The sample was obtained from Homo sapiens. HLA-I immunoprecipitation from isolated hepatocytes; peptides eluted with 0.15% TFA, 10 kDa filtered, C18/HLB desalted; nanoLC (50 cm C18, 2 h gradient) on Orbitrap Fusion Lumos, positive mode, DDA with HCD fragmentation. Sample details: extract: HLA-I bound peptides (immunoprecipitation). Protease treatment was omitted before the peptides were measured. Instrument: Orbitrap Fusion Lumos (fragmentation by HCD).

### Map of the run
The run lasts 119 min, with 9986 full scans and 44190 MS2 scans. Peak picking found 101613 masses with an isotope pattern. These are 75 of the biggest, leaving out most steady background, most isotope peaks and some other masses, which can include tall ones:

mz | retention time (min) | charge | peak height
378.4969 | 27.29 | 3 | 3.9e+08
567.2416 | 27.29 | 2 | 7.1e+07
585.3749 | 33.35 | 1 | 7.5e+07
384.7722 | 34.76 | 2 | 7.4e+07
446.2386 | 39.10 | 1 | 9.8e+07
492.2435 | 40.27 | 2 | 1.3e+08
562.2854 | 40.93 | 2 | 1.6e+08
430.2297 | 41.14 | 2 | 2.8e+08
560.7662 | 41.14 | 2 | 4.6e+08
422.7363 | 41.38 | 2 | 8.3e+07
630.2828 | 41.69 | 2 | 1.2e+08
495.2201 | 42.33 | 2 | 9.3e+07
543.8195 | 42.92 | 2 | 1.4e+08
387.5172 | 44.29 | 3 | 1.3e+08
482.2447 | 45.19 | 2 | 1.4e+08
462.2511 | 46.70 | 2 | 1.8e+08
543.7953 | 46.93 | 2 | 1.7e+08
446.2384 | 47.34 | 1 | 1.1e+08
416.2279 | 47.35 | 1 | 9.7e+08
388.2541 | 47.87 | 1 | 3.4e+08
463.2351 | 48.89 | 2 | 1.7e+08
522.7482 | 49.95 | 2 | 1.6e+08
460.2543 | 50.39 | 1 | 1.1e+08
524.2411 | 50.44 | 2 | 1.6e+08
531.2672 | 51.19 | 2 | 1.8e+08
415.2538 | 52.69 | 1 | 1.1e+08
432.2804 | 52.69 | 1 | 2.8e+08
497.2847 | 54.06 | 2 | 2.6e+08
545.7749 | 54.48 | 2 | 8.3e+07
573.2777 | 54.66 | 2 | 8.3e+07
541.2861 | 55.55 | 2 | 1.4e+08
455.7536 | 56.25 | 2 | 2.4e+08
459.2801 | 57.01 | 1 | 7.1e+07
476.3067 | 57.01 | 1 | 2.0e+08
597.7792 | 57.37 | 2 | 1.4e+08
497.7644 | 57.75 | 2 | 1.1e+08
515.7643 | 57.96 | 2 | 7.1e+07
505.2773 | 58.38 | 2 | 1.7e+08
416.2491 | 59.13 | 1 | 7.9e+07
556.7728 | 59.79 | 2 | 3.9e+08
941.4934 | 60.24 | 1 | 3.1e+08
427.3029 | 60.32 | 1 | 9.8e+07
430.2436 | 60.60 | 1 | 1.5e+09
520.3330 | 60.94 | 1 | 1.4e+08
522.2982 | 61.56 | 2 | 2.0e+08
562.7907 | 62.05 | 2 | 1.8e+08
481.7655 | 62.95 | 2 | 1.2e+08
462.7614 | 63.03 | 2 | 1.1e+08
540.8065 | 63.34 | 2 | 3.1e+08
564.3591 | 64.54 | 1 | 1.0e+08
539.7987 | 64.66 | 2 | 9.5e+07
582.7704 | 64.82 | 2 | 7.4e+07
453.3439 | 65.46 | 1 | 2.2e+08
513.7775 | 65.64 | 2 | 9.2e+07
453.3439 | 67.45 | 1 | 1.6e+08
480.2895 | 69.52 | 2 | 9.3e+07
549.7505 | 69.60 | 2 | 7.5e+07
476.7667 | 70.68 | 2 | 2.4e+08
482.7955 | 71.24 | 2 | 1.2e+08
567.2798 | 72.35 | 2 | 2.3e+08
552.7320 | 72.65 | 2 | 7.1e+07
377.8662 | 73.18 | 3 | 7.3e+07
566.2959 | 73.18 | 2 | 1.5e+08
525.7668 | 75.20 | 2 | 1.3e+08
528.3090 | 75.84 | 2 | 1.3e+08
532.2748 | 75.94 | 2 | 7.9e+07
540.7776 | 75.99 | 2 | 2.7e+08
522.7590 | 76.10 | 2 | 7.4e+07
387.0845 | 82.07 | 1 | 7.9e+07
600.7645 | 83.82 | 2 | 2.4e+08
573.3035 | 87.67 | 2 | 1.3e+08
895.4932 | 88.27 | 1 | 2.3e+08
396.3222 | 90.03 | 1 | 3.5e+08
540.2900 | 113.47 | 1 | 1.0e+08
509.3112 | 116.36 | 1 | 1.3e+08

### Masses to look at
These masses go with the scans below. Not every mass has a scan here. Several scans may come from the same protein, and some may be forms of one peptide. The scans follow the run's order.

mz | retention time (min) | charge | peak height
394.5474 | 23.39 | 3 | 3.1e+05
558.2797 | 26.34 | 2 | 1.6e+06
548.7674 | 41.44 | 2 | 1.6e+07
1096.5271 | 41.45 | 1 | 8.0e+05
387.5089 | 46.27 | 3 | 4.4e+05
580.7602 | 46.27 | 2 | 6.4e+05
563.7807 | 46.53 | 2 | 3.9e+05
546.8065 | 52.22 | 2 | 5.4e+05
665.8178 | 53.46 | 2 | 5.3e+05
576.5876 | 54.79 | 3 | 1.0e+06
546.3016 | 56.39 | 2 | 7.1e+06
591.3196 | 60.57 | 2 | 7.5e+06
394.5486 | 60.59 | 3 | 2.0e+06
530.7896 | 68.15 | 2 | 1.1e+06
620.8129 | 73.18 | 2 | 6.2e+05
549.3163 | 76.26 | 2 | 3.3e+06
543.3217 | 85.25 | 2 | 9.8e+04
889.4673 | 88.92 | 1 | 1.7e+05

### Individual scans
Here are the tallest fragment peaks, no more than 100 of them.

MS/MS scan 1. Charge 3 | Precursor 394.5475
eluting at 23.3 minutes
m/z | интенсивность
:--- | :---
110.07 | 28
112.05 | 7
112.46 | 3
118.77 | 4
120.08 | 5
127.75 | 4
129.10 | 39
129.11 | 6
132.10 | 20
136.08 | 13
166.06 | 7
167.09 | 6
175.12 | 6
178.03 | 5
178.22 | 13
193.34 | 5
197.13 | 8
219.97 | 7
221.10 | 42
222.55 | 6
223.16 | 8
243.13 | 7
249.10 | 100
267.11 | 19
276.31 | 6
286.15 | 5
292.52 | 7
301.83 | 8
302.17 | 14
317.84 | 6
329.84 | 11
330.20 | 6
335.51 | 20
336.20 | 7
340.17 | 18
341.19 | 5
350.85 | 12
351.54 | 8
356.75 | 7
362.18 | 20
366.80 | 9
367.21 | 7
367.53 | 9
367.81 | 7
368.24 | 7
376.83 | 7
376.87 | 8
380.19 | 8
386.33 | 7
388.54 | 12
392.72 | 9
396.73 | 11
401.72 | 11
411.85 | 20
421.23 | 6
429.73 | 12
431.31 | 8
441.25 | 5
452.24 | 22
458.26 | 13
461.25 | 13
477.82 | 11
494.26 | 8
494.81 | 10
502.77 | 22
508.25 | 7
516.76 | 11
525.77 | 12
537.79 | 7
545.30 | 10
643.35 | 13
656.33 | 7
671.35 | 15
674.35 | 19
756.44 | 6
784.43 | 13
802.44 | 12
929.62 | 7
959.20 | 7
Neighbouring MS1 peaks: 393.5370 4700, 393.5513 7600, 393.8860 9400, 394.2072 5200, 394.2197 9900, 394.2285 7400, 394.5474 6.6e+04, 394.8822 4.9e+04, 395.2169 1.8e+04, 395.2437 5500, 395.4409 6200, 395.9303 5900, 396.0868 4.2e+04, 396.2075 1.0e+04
Best candidate: EHIKERQEL [near certain]
Protein: Kinesin-like protein KIF3B (KIF3B, O15066)
Peak labels:
ion	m/z
y1	132.10
y4	545.30
y5	674.35
y6	802.44
y6++	401.72
y7++	458.26
y8+++	351.54
b2	267.11
b3	380.19
b7++	461.25
b8++	525.77
y2-H2O	243.13
y5-H2O	656.33
y6-H2O	784.43
y6-H2O++	392.72
b2-H2O	249.10
b3-H2O	362.18
b7-H2O++	452.24
b8-H2O++	516.76
prec-H2O+++	388.54
imm H	110.07

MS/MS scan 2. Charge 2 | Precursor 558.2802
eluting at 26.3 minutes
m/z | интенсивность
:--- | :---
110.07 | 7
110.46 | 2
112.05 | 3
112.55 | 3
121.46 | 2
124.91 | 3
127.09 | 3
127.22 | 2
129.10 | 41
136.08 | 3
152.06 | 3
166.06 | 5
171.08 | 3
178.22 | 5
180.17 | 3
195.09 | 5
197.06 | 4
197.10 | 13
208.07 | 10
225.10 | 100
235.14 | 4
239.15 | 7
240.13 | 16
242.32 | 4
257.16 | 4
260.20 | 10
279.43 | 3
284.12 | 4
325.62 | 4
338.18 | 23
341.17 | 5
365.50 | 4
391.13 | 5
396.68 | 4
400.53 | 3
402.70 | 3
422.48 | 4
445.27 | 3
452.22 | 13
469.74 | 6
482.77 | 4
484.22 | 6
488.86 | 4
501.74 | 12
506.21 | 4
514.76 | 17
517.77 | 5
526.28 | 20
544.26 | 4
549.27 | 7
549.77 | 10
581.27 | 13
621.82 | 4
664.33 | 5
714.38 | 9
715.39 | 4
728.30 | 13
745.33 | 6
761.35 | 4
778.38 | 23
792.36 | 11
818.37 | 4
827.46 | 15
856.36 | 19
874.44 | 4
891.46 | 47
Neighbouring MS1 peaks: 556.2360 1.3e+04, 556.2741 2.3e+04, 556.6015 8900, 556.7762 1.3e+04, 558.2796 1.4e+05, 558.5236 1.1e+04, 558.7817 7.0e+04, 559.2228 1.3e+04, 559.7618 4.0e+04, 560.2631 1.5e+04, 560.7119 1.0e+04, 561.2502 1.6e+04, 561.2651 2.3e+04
Best candidate: SHINEM[+15.9949]QKI [near certain]
Protein: Rho guanine nucleotide exchange factor TIAM1 (TIAM1, Q13009) (or a close relative)
Peak labels:
ion	m/z
y2	260.20
y5	664.33
y6	778.38
y7	891.46
y8++	514.76
b2	225.10
b3	338.18
b4	452.22
b5	581.27
b6	728.30
b7	856.36
y6-CH4SO	714.38
y6-NH3	761.35
y7-CH4SO	827.46
y8-CH4SO++	482.77
b7-CH4SO	792.36
b8-NH3++	484.22
a2	197.10
prec-CH4SO++	526.28
prec-H2O++	549.27
prec-NH3++	549.77
int QK	257.16
int NEM[+15.9949]	391.13
imm H	110.07

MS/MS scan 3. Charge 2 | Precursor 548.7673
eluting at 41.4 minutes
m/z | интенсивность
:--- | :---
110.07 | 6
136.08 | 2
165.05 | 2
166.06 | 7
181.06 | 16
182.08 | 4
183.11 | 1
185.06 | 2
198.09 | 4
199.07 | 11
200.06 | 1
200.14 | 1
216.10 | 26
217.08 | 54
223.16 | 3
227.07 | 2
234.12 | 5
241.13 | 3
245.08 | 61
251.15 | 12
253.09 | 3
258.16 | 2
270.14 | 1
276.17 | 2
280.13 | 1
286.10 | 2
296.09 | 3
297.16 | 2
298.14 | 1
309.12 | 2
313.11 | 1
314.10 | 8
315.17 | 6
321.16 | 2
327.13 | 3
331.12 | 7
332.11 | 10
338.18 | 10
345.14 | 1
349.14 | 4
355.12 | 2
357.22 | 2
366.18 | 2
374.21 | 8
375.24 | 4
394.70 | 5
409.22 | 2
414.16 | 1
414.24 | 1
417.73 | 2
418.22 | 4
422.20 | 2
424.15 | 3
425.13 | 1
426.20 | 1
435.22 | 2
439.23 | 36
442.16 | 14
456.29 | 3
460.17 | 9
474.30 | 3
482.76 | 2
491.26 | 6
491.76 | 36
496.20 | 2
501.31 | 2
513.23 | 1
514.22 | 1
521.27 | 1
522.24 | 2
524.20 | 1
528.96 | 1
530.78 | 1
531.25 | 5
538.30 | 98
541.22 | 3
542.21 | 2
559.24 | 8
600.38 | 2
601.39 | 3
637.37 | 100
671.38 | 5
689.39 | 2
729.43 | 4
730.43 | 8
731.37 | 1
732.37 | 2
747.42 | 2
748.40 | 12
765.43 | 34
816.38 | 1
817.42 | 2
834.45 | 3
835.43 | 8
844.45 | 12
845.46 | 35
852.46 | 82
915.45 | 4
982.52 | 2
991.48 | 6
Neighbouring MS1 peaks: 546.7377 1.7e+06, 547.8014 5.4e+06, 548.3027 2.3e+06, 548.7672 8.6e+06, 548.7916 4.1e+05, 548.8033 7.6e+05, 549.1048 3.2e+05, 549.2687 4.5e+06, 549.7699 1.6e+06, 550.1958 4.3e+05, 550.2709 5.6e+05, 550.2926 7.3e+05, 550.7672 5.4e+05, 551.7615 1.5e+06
Best candidate: DESQVVTRY [near certain]
Protein: Ubiquitin carboxyl-terminal hydrolase 19 (USP19, O94966)
Peak labels:
ion	m/z
y1	182.08
y2	338.18
y3	439.23
y4	538.30
y5	637.37
y6	765.43
y7	852.46
y8++	491.26
b2	245.08
b3	332.11
b4	460.17
b5	559.24
b8	915.45
y2-NH3	321.16
y3-NH3	422.20
y4-NH3	521.27
y6-H2O	747.42
y6-NH3	748.40
y6-H2O++	374.21
y7-H2O	834.45
y7-NH3	835.43
y7-H2O++	417.73
y7-NH3++	418.22
b2-H2O	227.07
b3-H2O	314.10
b4-H2O	442.16
b5-H2O	541.22
b5-NH3	542.21
a2	217.08
int SQ-H2O	198.09
int SQ	216.10
int TR	258.16
int SQV-H2O	297.16
int SQV	315.17
int ESQ-H2O	327.13
int ESQ	345.14
int VTR	357.22
int SQVV	414.24
int VVTR	456.29
imm Y	136.08
Probable co-eluting peptide: IHDEVVNRL, charge 2, m/z 547.80; its peaks: b2 251.15, b3 366.18, y4 501.31, y5 600.38, y6 729.43, y7 844.45

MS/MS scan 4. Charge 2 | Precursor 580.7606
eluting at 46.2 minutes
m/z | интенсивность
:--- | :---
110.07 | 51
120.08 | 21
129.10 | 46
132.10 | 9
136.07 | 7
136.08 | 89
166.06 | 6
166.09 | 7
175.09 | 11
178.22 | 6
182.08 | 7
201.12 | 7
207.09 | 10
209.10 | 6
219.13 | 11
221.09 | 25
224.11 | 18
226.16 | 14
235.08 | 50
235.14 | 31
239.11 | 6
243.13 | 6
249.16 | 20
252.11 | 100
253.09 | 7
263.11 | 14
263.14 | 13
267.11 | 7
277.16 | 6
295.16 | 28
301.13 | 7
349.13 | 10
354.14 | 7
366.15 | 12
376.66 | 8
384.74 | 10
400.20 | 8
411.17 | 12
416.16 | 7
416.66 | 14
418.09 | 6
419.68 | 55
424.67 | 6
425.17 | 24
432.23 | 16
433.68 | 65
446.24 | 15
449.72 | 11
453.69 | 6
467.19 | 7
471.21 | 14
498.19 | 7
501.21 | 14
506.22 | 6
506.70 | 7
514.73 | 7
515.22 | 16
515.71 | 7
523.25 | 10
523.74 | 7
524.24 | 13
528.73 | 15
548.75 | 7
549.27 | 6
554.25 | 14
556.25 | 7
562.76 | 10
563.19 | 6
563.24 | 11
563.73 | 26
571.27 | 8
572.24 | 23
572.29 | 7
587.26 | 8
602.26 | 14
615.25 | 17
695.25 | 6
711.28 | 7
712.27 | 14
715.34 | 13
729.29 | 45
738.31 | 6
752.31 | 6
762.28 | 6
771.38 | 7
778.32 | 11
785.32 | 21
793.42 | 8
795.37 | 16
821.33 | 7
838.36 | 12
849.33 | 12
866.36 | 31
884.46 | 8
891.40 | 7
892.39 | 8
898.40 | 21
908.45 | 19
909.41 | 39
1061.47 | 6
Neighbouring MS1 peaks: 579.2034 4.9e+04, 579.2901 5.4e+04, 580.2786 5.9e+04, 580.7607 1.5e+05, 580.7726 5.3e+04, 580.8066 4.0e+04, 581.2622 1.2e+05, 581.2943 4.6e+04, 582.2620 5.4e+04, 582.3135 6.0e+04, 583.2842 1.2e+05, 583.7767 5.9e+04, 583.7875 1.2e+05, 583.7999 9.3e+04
Best candidate: NHNFTDHYL [near certain]
Protein: Lon protease homolog 2, peroxisomal (LONP2, Q86WA8)
Peak labels:
ion	m/z
y1	132.10
y2	295.16
y3	432.23
y6	795.37
y7	909.41
y8++	523.74
b2	252.11
b3	366.15
b6	729.29
b7	866.36
b7++	433.68
b8++	515.22
y2-H2O	277.16
y7-H2O	891.40
y7-NH3	892.39
y8-H2O++	514.73
b2-NH3	235.08
b3-NH3	349.13
b6-H2O	711.28
b6-NH3	712.27
b7-NH3	849.33
b7-H2O++	424.67
b7-NH3++	425.17
b8-NH3++	506.70
a2	224.11
a7	838.36
prec-NH3++	572.24
int DH	253.09
int HY	301.13
int TDH	354.14
imm H	110.07
imm F	120.08
imm Y	136.08

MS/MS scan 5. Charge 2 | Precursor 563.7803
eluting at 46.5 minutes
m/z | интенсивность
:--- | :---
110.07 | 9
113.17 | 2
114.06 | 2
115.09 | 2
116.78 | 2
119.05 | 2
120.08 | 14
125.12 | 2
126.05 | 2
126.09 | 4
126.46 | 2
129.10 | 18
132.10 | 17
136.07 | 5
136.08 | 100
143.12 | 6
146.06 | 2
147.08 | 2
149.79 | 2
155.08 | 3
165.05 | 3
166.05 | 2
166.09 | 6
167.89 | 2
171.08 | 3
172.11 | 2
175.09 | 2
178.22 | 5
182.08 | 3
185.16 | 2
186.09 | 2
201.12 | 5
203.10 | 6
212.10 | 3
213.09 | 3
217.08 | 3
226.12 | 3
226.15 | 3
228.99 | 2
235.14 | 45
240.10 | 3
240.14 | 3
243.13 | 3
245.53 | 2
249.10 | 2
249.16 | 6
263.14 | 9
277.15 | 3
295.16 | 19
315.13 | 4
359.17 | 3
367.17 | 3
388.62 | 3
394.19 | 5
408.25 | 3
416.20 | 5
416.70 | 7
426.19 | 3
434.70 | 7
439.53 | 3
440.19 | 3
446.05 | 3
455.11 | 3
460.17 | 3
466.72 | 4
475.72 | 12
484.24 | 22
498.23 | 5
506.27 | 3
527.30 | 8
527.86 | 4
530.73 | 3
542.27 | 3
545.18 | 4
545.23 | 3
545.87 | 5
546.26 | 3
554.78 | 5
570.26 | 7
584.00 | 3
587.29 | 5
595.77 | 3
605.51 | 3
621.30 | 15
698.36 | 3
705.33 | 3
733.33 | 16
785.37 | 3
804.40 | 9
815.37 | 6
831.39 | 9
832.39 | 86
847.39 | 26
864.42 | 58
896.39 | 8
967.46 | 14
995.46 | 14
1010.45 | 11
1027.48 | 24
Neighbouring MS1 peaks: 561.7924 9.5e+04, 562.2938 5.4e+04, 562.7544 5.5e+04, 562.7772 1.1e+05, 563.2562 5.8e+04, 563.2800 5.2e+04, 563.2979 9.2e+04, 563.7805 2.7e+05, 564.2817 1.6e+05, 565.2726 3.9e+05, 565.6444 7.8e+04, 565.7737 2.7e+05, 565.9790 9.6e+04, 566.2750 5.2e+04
Best candidate: VYSRDPNYL [near certain]
Protein: Ubiquitin-protein ligase E3A (UBE3A, Q05086)
Peak labels:
ion	m/z
y1	132.10
y2	295.16
y7	864.42
y8	1027.48
b2	263.14
b4	506.27
b5	621.30
b7	832.39
b7++	416.70
b8	995.46
b8++	498.23
y2-H2O	277.15
y7-NH3	847.39
y8-NH3	1010.45
b7-NH3	815.37
a2	235.14
a7	804.40
a8	967.46
int PN	212.10
int DP	213.09
int SRD	359.17
imm Y	136.08

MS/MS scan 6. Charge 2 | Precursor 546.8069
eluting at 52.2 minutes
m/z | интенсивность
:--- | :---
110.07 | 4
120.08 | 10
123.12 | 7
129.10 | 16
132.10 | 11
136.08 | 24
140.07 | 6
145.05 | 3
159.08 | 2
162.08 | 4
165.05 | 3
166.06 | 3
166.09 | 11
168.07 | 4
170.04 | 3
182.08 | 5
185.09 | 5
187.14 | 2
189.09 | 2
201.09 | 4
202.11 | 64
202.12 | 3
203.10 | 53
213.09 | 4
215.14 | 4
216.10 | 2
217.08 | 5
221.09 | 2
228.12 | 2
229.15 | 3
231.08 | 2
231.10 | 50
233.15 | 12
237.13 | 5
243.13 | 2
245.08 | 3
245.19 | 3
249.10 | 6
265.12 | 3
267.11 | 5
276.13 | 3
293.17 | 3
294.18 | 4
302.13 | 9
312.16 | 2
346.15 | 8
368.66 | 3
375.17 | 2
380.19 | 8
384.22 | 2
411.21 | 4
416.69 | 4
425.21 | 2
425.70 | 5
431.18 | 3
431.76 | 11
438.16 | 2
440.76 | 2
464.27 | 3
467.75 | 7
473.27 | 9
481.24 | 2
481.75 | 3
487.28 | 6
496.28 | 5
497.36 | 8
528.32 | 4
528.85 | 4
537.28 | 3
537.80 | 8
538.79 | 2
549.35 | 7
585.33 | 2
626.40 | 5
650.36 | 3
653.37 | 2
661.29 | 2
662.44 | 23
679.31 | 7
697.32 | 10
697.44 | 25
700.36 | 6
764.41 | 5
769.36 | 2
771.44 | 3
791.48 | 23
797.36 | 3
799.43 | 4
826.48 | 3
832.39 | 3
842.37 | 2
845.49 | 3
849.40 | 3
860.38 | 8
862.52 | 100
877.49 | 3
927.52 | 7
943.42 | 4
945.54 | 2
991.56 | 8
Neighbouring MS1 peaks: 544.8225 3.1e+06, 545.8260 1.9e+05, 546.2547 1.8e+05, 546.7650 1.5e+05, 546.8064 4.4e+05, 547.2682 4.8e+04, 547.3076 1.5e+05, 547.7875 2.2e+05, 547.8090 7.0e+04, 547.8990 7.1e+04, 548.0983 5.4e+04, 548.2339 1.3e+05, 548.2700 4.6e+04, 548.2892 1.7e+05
Best candidate: TEAELRVKF [near certain]
Protein: Conserved oligomeric Golgi complex subunit 8 (COG8, Q96MW5)
Peak labels:
ion	m/z
y1	166.09
y2	294.18
y4	549.35
y5	662.44
y6	791.48
y7	862.52
y7++	431.76
y8	991.56
y8++	496.28
b2	231.10
b3	302.13
b4	431.18
b6	700.36
b7	799.43
b8	927.52
b8++	464.27
y7-NH3	845.49
y8-H2O++	487.28
b2-H2O	213.09
a2	203.10
a7	771.44
prec-H2O++	537.80
int EA	201.09
int EL-CO	215.14
int EL	243.13
int LRVK	497.36
imm F	120.08
Probable co-eluting peptide: EHITSEYTL, charge 2, m/z 546.76; its peaks: y1 132.10, y2 233.15, b2 267.11, b3 380.19, b4 481.24, b6 697.32, b7 860.38

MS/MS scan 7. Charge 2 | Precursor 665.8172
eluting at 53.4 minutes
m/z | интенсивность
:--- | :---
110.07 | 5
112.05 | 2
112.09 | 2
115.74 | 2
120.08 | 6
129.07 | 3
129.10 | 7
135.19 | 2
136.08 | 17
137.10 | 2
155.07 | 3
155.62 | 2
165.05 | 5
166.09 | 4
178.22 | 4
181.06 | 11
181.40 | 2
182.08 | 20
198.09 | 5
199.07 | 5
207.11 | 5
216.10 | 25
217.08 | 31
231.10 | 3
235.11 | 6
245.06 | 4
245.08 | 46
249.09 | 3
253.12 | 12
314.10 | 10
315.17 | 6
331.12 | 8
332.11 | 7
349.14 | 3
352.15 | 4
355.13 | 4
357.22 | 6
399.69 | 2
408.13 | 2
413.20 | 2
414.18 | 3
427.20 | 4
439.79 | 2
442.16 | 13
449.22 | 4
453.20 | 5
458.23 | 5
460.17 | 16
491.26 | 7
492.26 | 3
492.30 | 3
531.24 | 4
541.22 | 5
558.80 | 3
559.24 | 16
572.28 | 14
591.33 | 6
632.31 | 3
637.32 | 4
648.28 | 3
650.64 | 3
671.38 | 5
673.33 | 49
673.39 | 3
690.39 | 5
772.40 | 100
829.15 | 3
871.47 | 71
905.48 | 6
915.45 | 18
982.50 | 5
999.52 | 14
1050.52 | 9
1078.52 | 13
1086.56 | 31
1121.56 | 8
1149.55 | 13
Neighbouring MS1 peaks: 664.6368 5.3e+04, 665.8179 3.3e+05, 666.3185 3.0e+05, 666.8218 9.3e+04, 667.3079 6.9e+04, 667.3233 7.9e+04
Relative to scan 3, this peptide measures about 234.10 Da heavier. Recurring here: scan 3's b2, b3, b4, b5, b8 and y1. Shifted by that mass: scan 3's y2 to 572.28 (y4 here), y3 to 673.33 (y5 here), y4 to 772.40 (y6 here), y5 to 871.47 (y7 here), y6 to 999.52 (y8 here).
Best candidate: DESQVVTRYAY [near certain]
Protein: Ubiquitin carboxyl-terminal hydrolase 19 (USP19, O94966)
Peak labels:
ion	m/z
y1	182.08
y2	253.12
y4	572.28
y5	673.33
y6	772.40
y7	871.47
y8	999.52
y9	1086.56
b2	245.08
b3	332.11
b4	460.17
b5	559.24
b8	915.45
b8++	458.23
b9	1078.52
b10	1149.55
y2-H2O	235.11
y8-NH3	982.50
y8-H2O++	491.26
b3-H2O	314.10
b4-H2O	442.16
b5-H2O	541.22
b8-H2O++	449.22
a2	217.08
a5	531.24
a9	1050.52
a10	1121.56
int SQ-H2O	198.09
int SQ	216.10
int SQV	315.17
int VTR	357.22
int TRYA	492.26
imm R-NH3	112.09
imm Y	136.08

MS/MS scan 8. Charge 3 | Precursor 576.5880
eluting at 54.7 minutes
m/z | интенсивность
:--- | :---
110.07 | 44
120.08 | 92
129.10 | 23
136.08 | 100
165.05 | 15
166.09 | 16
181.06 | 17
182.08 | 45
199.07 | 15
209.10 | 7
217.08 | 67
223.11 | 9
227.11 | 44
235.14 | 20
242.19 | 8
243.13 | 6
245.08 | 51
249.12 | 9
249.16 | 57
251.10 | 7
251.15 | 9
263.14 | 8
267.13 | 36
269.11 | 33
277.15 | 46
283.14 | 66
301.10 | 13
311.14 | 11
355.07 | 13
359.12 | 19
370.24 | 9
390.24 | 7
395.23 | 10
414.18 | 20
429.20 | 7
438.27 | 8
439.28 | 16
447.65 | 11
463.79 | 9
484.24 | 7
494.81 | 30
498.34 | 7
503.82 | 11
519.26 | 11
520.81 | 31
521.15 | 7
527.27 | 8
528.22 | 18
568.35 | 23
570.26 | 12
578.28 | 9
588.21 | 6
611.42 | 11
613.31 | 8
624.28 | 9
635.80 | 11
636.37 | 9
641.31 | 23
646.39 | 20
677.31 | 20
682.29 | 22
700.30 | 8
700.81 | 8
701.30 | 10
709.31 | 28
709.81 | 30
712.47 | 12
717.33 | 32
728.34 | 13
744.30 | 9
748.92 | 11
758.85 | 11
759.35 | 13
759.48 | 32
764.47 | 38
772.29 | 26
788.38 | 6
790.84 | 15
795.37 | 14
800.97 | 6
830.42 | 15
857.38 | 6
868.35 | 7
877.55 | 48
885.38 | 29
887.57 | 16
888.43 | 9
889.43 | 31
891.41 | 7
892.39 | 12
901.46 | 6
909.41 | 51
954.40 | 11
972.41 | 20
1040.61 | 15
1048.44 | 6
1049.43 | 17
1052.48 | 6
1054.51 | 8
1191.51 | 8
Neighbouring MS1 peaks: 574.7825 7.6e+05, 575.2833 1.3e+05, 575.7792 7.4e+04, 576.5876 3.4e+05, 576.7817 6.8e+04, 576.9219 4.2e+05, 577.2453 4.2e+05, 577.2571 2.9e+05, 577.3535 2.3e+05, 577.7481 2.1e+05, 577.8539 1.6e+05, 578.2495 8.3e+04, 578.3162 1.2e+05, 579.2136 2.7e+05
Best candidate: FYM[+15.9949]DTSHLFNTQHA [near certain]
Protein: Protein PRRC2C (PRRC2C, Q9Y520)
Peak labels:
ion	m/z
y2	227.11
y5	570.26
y6	717.33
y7	830.42
y8++	484.24
y9	1054.51
y10++	578.28
y11++	635.80
y12++	709.31
y13++	790.84
b2	311.14
y2-H2O	209.10
y6-NH3	700.30
y12-CH4SO++	677.31
y13-CH4SO++	758.85
a2	283.14
imm H	110.07
imm F	120.08
imm Y	136.08
y12++ iso1	709.81
y13-CH4SO++ iso1	759.35

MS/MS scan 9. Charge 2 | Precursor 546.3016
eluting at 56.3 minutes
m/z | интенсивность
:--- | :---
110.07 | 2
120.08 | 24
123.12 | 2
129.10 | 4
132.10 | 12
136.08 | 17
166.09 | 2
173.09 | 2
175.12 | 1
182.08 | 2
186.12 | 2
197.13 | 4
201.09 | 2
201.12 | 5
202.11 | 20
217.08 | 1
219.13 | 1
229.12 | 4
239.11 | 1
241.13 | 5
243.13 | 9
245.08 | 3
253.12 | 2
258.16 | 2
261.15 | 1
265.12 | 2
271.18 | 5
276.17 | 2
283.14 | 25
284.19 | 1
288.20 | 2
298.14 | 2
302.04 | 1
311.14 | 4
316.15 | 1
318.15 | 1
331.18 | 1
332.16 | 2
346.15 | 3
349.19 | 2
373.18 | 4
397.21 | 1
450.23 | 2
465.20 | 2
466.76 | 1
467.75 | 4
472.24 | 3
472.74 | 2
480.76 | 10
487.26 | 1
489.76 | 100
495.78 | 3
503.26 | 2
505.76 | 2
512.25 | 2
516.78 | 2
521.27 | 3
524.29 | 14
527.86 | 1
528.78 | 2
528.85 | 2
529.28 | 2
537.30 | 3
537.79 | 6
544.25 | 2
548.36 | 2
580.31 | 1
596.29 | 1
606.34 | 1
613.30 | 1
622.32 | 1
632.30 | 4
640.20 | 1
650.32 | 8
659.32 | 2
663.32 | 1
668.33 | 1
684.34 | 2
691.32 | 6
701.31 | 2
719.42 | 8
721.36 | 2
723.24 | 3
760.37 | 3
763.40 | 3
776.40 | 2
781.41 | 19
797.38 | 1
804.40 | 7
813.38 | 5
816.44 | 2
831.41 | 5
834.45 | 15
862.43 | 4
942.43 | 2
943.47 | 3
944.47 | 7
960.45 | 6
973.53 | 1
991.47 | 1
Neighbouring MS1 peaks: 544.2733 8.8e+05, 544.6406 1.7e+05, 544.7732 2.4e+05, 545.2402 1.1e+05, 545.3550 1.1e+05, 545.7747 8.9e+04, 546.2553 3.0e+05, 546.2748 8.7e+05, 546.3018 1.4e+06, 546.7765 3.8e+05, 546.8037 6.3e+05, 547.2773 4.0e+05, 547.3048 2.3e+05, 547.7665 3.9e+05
Best candidate: TRDGNFLRL [near certain]
Protein: Ubiquitin carboxyl-terminal hydrolase 19 (USP19, O94966)
Peak labels:
ion	m/z
y1	132.10
y2	288.20
y4	548.36
y6	719.42
y7	834.45
y8++	495.78
b2	258.16
b3	373.18
b5	544.25
b6	691.32
b7	804.40
b8++	480.76
y2-NH3	271.18
y7-H2O	816.44
y8-NH3++	487.26
b2-NH3	241.13
b8-NH3	943.47
b8-NH3++	472.24
a6	663.32
a7	776.40
prec-H2O++	537.30
prec-NH3++	537.79
imm F	120.08
Probable co-eluting peptide: FYGKYTAEI, charge 2, m/z 546.27; its peaks: y2 261.15, b2 311.14, y5 596.29, b5 659.32, b6 760.37, y7 781.41, b7 831.41, y8 944.47, b8 960.45

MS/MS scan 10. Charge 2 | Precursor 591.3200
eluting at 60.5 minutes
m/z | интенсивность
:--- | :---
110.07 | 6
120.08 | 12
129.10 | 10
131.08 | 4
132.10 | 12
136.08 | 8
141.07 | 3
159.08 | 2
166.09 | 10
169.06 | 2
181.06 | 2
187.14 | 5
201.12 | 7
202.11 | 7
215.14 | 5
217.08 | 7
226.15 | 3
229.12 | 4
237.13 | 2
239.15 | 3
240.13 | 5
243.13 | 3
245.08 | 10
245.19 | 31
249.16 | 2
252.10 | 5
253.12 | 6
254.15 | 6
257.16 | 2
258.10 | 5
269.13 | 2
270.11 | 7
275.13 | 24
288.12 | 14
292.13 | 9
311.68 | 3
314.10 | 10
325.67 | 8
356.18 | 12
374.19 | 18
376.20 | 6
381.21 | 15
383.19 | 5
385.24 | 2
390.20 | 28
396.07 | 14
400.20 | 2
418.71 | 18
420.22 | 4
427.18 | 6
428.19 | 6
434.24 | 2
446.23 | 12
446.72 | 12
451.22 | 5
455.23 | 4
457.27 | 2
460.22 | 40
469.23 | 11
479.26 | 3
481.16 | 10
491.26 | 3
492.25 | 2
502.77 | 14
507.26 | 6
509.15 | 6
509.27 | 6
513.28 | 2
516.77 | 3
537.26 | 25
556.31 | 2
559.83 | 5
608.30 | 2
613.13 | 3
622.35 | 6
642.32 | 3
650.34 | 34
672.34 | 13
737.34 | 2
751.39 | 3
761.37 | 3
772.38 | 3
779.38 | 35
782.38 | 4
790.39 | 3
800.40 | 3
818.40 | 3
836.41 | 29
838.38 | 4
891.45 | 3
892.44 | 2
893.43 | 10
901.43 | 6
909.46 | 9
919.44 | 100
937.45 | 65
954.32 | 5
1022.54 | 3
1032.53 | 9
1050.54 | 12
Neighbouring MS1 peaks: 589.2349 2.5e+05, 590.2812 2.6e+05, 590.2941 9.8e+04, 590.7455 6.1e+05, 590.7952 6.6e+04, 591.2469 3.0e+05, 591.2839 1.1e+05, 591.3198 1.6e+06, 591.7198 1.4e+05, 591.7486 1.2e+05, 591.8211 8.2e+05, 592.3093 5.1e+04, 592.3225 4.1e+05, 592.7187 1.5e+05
Best candidate: HHVYLEGTLL [near certain]
Protein: Fructose-bisphosphate aldolase B (ALDOB, P05062) (or a close relative)
Peak labels:
ion	m/z
y1	132.10
y2	245.19
b2	275.13
b3	374.19
b4	537.26
b5	650.34
b5++	325.67
b6	779.38
b6++	390.20
b7	836.41
b7++	418.71
b8	937.45
b8++	469.23
b9	1050.54
y4-H2O	385.24
b3-H2O	356.18
b6-H2O	761.37
b7-H2O	818.40
b8-H2O	919.44
b8-H2O++	460.22
b9-H2O	1032.53
b9-H2O++	516.77
a5	622.35
a6	751.39
a8	909.46
a9	1022.54
int GT-CO	131.08
int GT-H2O	141.07
int GT	159.08
int TL-CO	187.14
int TL	215.14
int HV	237.13
int LE	243.13
int EGT-H2O	270.11
int EGT	288.12
int HVY	400.20
int HVYL	513.28
imm H	110.07
imm Y	136.08

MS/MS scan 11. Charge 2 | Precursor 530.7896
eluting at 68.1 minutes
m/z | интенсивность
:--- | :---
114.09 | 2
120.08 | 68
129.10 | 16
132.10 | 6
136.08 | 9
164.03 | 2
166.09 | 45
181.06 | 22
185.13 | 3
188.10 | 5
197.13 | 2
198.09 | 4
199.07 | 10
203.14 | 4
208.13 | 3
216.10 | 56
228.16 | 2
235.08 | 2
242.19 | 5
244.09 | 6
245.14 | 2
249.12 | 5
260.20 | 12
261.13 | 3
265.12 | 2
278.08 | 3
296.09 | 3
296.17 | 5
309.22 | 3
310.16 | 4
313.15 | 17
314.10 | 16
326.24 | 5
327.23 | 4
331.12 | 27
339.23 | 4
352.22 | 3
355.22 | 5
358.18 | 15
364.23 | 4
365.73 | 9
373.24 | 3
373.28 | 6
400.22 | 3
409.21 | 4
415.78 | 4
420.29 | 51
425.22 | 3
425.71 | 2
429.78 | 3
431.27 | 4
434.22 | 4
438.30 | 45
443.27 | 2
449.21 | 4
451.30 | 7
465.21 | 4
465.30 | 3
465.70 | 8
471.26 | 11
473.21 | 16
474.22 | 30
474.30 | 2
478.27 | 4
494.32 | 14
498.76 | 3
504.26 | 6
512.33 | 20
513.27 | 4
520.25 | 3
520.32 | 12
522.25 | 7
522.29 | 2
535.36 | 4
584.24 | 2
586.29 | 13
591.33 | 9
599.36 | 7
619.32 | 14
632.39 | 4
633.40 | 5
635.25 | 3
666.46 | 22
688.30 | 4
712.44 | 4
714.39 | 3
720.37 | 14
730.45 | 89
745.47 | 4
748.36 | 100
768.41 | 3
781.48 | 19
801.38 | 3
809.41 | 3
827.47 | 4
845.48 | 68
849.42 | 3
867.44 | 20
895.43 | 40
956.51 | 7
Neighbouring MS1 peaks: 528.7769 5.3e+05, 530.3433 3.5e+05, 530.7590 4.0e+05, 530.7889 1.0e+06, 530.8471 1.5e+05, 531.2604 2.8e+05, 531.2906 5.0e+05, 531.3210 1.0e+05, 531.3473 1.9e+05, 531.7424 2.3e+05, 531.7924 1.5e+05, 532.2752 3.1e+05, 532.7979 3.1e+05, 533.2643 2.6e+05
Best candidate: SQDPLM[+15.9949]IKI [near certain]
Protein: Vitamin K-dependent protein Z (PROZ, P22891)
Peak labels:
ion	m/z
y1	132.10
y2	260.20
y3	373.28
y4	520.32
y5	633.40
y6	730.45
y6++	365.73
y7	845.48
b2	216.10
b3	331.12
b6	688.30
b7	801.38
y1-H2O	114.09
y2-H2O	242.19
y6-CH4SO	666.46
y7-CH4SO	781.48
y7-H2O	827.47
y8-NH3	956.51
y8-H2O++	478.27
b2-H2O	198.09
b2-NH3	199.07
b3-NH3	314.10
a2	188.10
int PLM[+15.9949]	358.18
int PLM[+15.9949]I	471.26
int DPLM[+15.9949]	473.21
int PLM[+15.9949]IK	599.36
Probable co-eluting peptide: YERAVEFF, charge 2, m/z 530.76; its peaks: y1 166.09, y2 313.15, b3 449.21, b4 520.25, b5 619.32, b6 748.36, y6 768.41, b7 895.43

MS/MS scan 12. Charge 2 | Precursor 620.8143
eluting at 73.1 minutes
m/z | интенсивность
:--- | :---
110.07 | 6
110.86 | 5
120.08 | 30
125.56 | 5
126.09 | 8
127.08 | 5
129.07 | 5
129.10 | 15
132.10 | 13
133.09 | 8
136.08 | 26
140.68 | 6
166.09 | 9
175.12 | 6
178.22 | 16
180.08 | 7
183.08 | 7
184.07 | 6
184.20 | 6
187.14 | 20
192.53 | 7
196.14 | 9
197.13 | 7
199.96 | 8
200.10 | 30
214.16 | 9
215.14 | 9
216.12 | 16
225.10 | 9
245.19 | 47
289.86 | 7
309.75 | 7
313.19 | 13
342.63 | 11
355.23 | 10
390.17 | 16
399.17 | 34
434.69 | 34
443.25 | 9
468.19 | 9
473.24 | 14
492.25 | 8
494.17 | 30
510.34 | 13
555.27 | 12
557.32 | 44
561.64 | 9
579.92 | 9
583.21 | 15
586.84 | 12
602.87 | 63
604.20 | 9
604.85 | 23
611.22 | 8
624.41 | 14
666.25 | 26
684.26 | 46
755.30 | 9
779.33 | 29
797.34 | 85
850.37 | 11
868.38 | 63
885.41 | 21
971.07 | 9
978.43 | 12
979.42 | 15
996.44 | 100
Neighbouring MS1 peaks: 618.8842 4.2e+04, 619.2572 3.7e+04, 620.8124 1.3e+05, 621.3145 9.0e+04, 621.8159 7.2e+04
Best candidate: SHDQDTLAQLL [near certain]
Protein: Embryonal Fyn-associated substrate (EFS, O43281)
Peak labels:
ion	m/z
y1	132.10
y2	245.19
b2	225.10
b4	468.19
b5	583.21
b6	684.26
b6++	342.63
b7	797.34
b7++	399.17
b8	868.38
b8++	434.69
b9	996.44
b10++	555.27
y3-H2O	355.23
b6-H2O	666.25
b7-H2O	779.33
b7-H2O++	390.17
b8-H2O	850.37
b9-H2O	978.43
int TL-CO	187.14
int TL-H2O	197.13
int AQ	200.10
int TL	215.14
int LAQ	313.19
imm H	110.07

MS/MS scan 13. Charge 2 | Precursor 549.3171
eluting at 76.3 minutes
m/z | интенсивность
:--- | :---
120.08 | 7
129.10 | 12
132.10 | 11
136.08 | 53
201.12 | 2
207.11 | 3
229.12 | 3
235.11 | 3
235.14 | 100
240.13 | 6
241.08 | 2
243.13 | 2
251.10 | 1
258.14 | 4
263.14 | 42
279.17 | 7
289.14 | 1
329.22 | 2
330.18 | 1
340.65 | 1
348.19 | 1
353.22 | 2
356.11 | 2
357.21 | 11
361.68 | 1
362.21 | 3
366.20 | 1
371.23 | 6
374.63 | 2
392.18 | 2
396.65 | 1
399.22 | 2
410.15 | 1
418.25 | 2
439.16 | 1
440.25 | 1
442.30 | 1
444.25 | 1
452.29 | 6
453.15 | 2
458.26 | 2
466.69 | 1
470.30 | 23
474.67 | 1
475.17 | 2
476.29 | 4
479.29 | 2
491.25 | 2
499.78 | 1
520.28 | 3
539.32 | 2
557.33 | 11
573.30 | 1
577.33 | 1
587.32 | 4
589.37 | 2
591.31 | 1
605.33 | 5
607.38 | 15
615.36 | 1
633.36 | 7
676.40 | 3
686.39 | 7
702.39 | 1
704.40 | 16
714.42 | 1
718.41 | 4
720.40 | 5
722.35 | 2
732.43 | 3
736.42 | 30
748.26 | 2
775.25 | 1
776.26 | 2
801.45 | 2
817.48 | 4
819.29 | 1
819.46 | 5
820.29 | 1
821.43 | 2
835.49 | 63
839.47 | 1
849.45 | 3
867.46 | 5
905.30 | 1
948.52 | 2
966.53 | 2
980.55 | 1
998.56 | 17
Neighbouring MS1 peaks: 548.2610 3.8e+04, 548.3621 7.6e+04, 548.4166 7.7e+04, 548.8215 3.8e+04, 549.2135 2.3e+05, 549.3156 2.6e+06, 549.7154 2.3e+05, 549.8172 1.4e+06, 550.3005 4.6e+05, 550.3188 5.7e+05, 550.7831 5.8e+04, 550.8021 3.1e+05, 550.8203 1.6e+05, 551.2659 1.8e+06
Best candidate: VYVEKISFL [near certain]
Protein: Volume-regulated anion channel subunit LRRC8E (LRRC8E, Q6NSJ5)
Peak labels:
ion	m/z
y1	132.10
y2	279.17
y3	366.20
y4	479.29
y5	607.38
y6	736.42
y7	835.49
y7++	418.25
y8	998.56
y8++	499.78
b2	263.14
b3	362.21
b4	491.25
b6	732.43
b7	819.46
b8	966.53
y3-H2O	348.19
y5-H2O	589.37
y6-H2O	718.41
y7-H2O	817.48
y8-H2O	980.55
b6-H2O	714.42
b7-H2O	801.45
b8-H2O	948.52
a2	235.14
int IS	201.12
int SF-CO	207.11
int VE	229.12
int SF	235.11
int EK-H2O	240.13
int EK	258.14
int KIS	329.22
int EKI-H2O	353.22
int VEK	357.21
int EKI	371.23
int YVE	392.18
int EKIS	458.26
int VEKI	470.30
int KISF	476.29
int YVEK	520.28
imm F	120.08
imm Y	136.08

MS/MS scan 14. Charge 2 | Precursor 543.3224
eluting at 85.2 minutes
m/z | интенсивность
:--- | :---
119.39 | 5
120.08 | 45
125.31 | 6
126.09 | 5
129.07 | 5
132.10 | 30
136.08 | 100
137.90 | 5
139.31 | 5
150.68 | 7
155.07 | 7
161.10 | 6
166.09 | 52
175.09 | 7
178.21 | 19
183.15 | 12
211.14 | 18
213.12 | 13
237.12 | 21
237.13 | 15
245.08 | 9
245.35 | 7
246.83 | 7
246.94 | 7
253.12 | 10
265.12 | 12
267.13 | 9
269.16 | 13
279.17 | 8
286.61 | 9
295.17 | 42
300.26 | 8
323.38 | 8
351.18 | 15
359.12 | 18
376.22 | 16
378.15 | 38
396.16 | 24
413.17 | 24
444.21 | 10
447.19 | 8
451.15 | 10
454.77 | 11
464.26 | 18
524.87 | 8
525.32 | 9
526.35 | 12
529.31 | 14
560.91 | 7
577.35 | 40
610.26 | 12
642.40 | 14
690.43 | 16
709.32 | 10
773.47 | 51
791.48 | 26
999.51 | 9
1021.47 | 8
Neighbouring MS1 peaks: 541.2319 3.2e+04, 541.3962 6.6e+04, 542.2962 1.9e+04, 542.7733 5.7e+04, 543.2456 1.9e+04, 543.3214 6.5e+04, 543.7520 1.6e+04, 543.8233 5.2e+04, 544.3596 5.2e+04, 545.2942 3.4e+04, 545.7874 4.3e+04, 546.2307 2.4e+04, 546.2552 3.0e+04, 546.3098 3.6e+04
Best candidate: VHNLLLTYL [near certain]
Protein: ADP-ribosylation factor-like protein 6-interacting protein 1 (ARL6IP1, Q15041)
Peak labels:
ion	m/z
y1	132.10
y2	295.17
b2	237.13
b3	351.18
b4	464.26
b5	577.35
b6	690.43
b7	791.48
b7-H2O	773.47
imm Y	136.08

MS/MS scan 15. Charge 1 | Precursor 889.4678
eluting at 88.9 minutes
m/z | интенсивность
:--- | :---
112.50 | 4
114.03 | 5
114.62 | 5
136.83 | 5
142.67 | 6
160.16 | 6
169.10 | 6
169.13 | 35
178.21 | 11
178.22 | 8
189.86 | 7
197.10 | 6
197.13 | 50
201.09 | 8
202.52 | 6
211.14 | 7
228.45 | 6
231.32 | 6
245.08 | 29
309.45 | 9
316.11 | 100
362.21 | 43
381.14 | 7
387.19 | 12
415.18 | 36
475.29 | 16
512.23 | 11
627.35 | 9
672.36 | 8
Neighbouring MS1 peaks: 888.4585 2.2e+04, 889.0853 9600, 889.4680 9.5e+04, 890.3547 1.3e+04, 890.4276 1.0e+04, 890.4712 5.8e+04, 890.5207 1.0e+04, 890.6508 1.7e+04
Best candidate: DEAVLPVF [near certain]
Protein: Axin-1 (AXIN1, O15169)
Peak labels:
ion	m/z
y3	362.21
y4	475.29
b2	245.08
b3	316.11
b4	415.18
a4	387.19
int PV-CO	169.13
int PV	197.13
int EA	201.09
int LP	211.14

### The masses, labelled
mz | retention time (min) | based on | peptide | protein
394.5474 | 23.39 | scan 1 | EHIKERQEL | KIF3B
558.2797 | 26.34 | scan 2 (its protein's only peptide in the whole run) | SHINEM[+15.9949]QKI | TIAM1 (or a close relative) (rests on one peptide)
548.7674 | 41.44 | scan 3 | DESQVVTRY | USP19
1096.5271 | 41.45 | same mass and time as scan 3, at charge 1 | DESQVVTRY | USP19
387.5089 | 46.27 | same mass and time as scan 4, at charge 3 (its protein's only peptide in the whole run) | NHNFTDHYL | LONP2 (rests on one peptide)
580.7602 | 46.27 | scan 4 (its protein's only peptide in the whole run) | NHNFTDHYL | LONP2 (rests on one peptide)
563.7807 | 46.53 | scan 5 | VYSRDPNYL | UBE3A
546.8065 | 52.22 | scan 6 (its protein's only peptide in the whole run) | TEAELRVKF | COG8 (rests on one peptide)
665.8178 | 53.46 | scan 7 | DESQVVTRYAY | USP19
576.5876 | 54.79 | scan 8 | FYM[+15.9949]DTSHLFNTQHA | PRRC2C
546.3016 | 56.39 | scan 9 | TRDGNFLRL | USP19
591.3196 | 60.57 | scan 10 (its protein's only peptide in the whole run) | HHVYLEGTLL | ALDOB (or a close relative) (rests on one peptide)
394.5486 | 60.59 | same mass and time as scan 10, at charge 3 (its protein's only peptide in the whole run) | HHVYLEGTLL | ALDOB (or a close relative) (rests on one peptide)
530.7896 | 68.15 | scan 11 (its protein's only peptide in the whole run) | SQDPLM[+15.9949]IKI | PROZ (rests on one peptide)
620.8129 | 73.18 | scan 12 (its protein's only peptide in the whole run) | SHDQDTLAQLL | EFS (rests on one peptide)
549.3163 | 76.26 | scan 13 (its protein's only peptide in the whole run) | VYVEKISFL | LRRC8E (rests on one peptide)
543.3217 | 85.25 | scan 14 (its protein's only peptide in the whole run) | VHNLLLTYL | ARL6IP1 (rests on one peptide)
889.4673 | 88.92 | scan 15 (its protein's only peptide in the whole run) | DEAVLPVF | AXIN1 (rests on one peptide)

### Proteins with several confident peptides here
- Scans 3, 7 and 9: 3 peptides of Ubiquitin carboxyl-terminal hydrolase 19 (USP19, O94966). These scans cover residues 326-334 and 1197-1207 of its 1318 residues.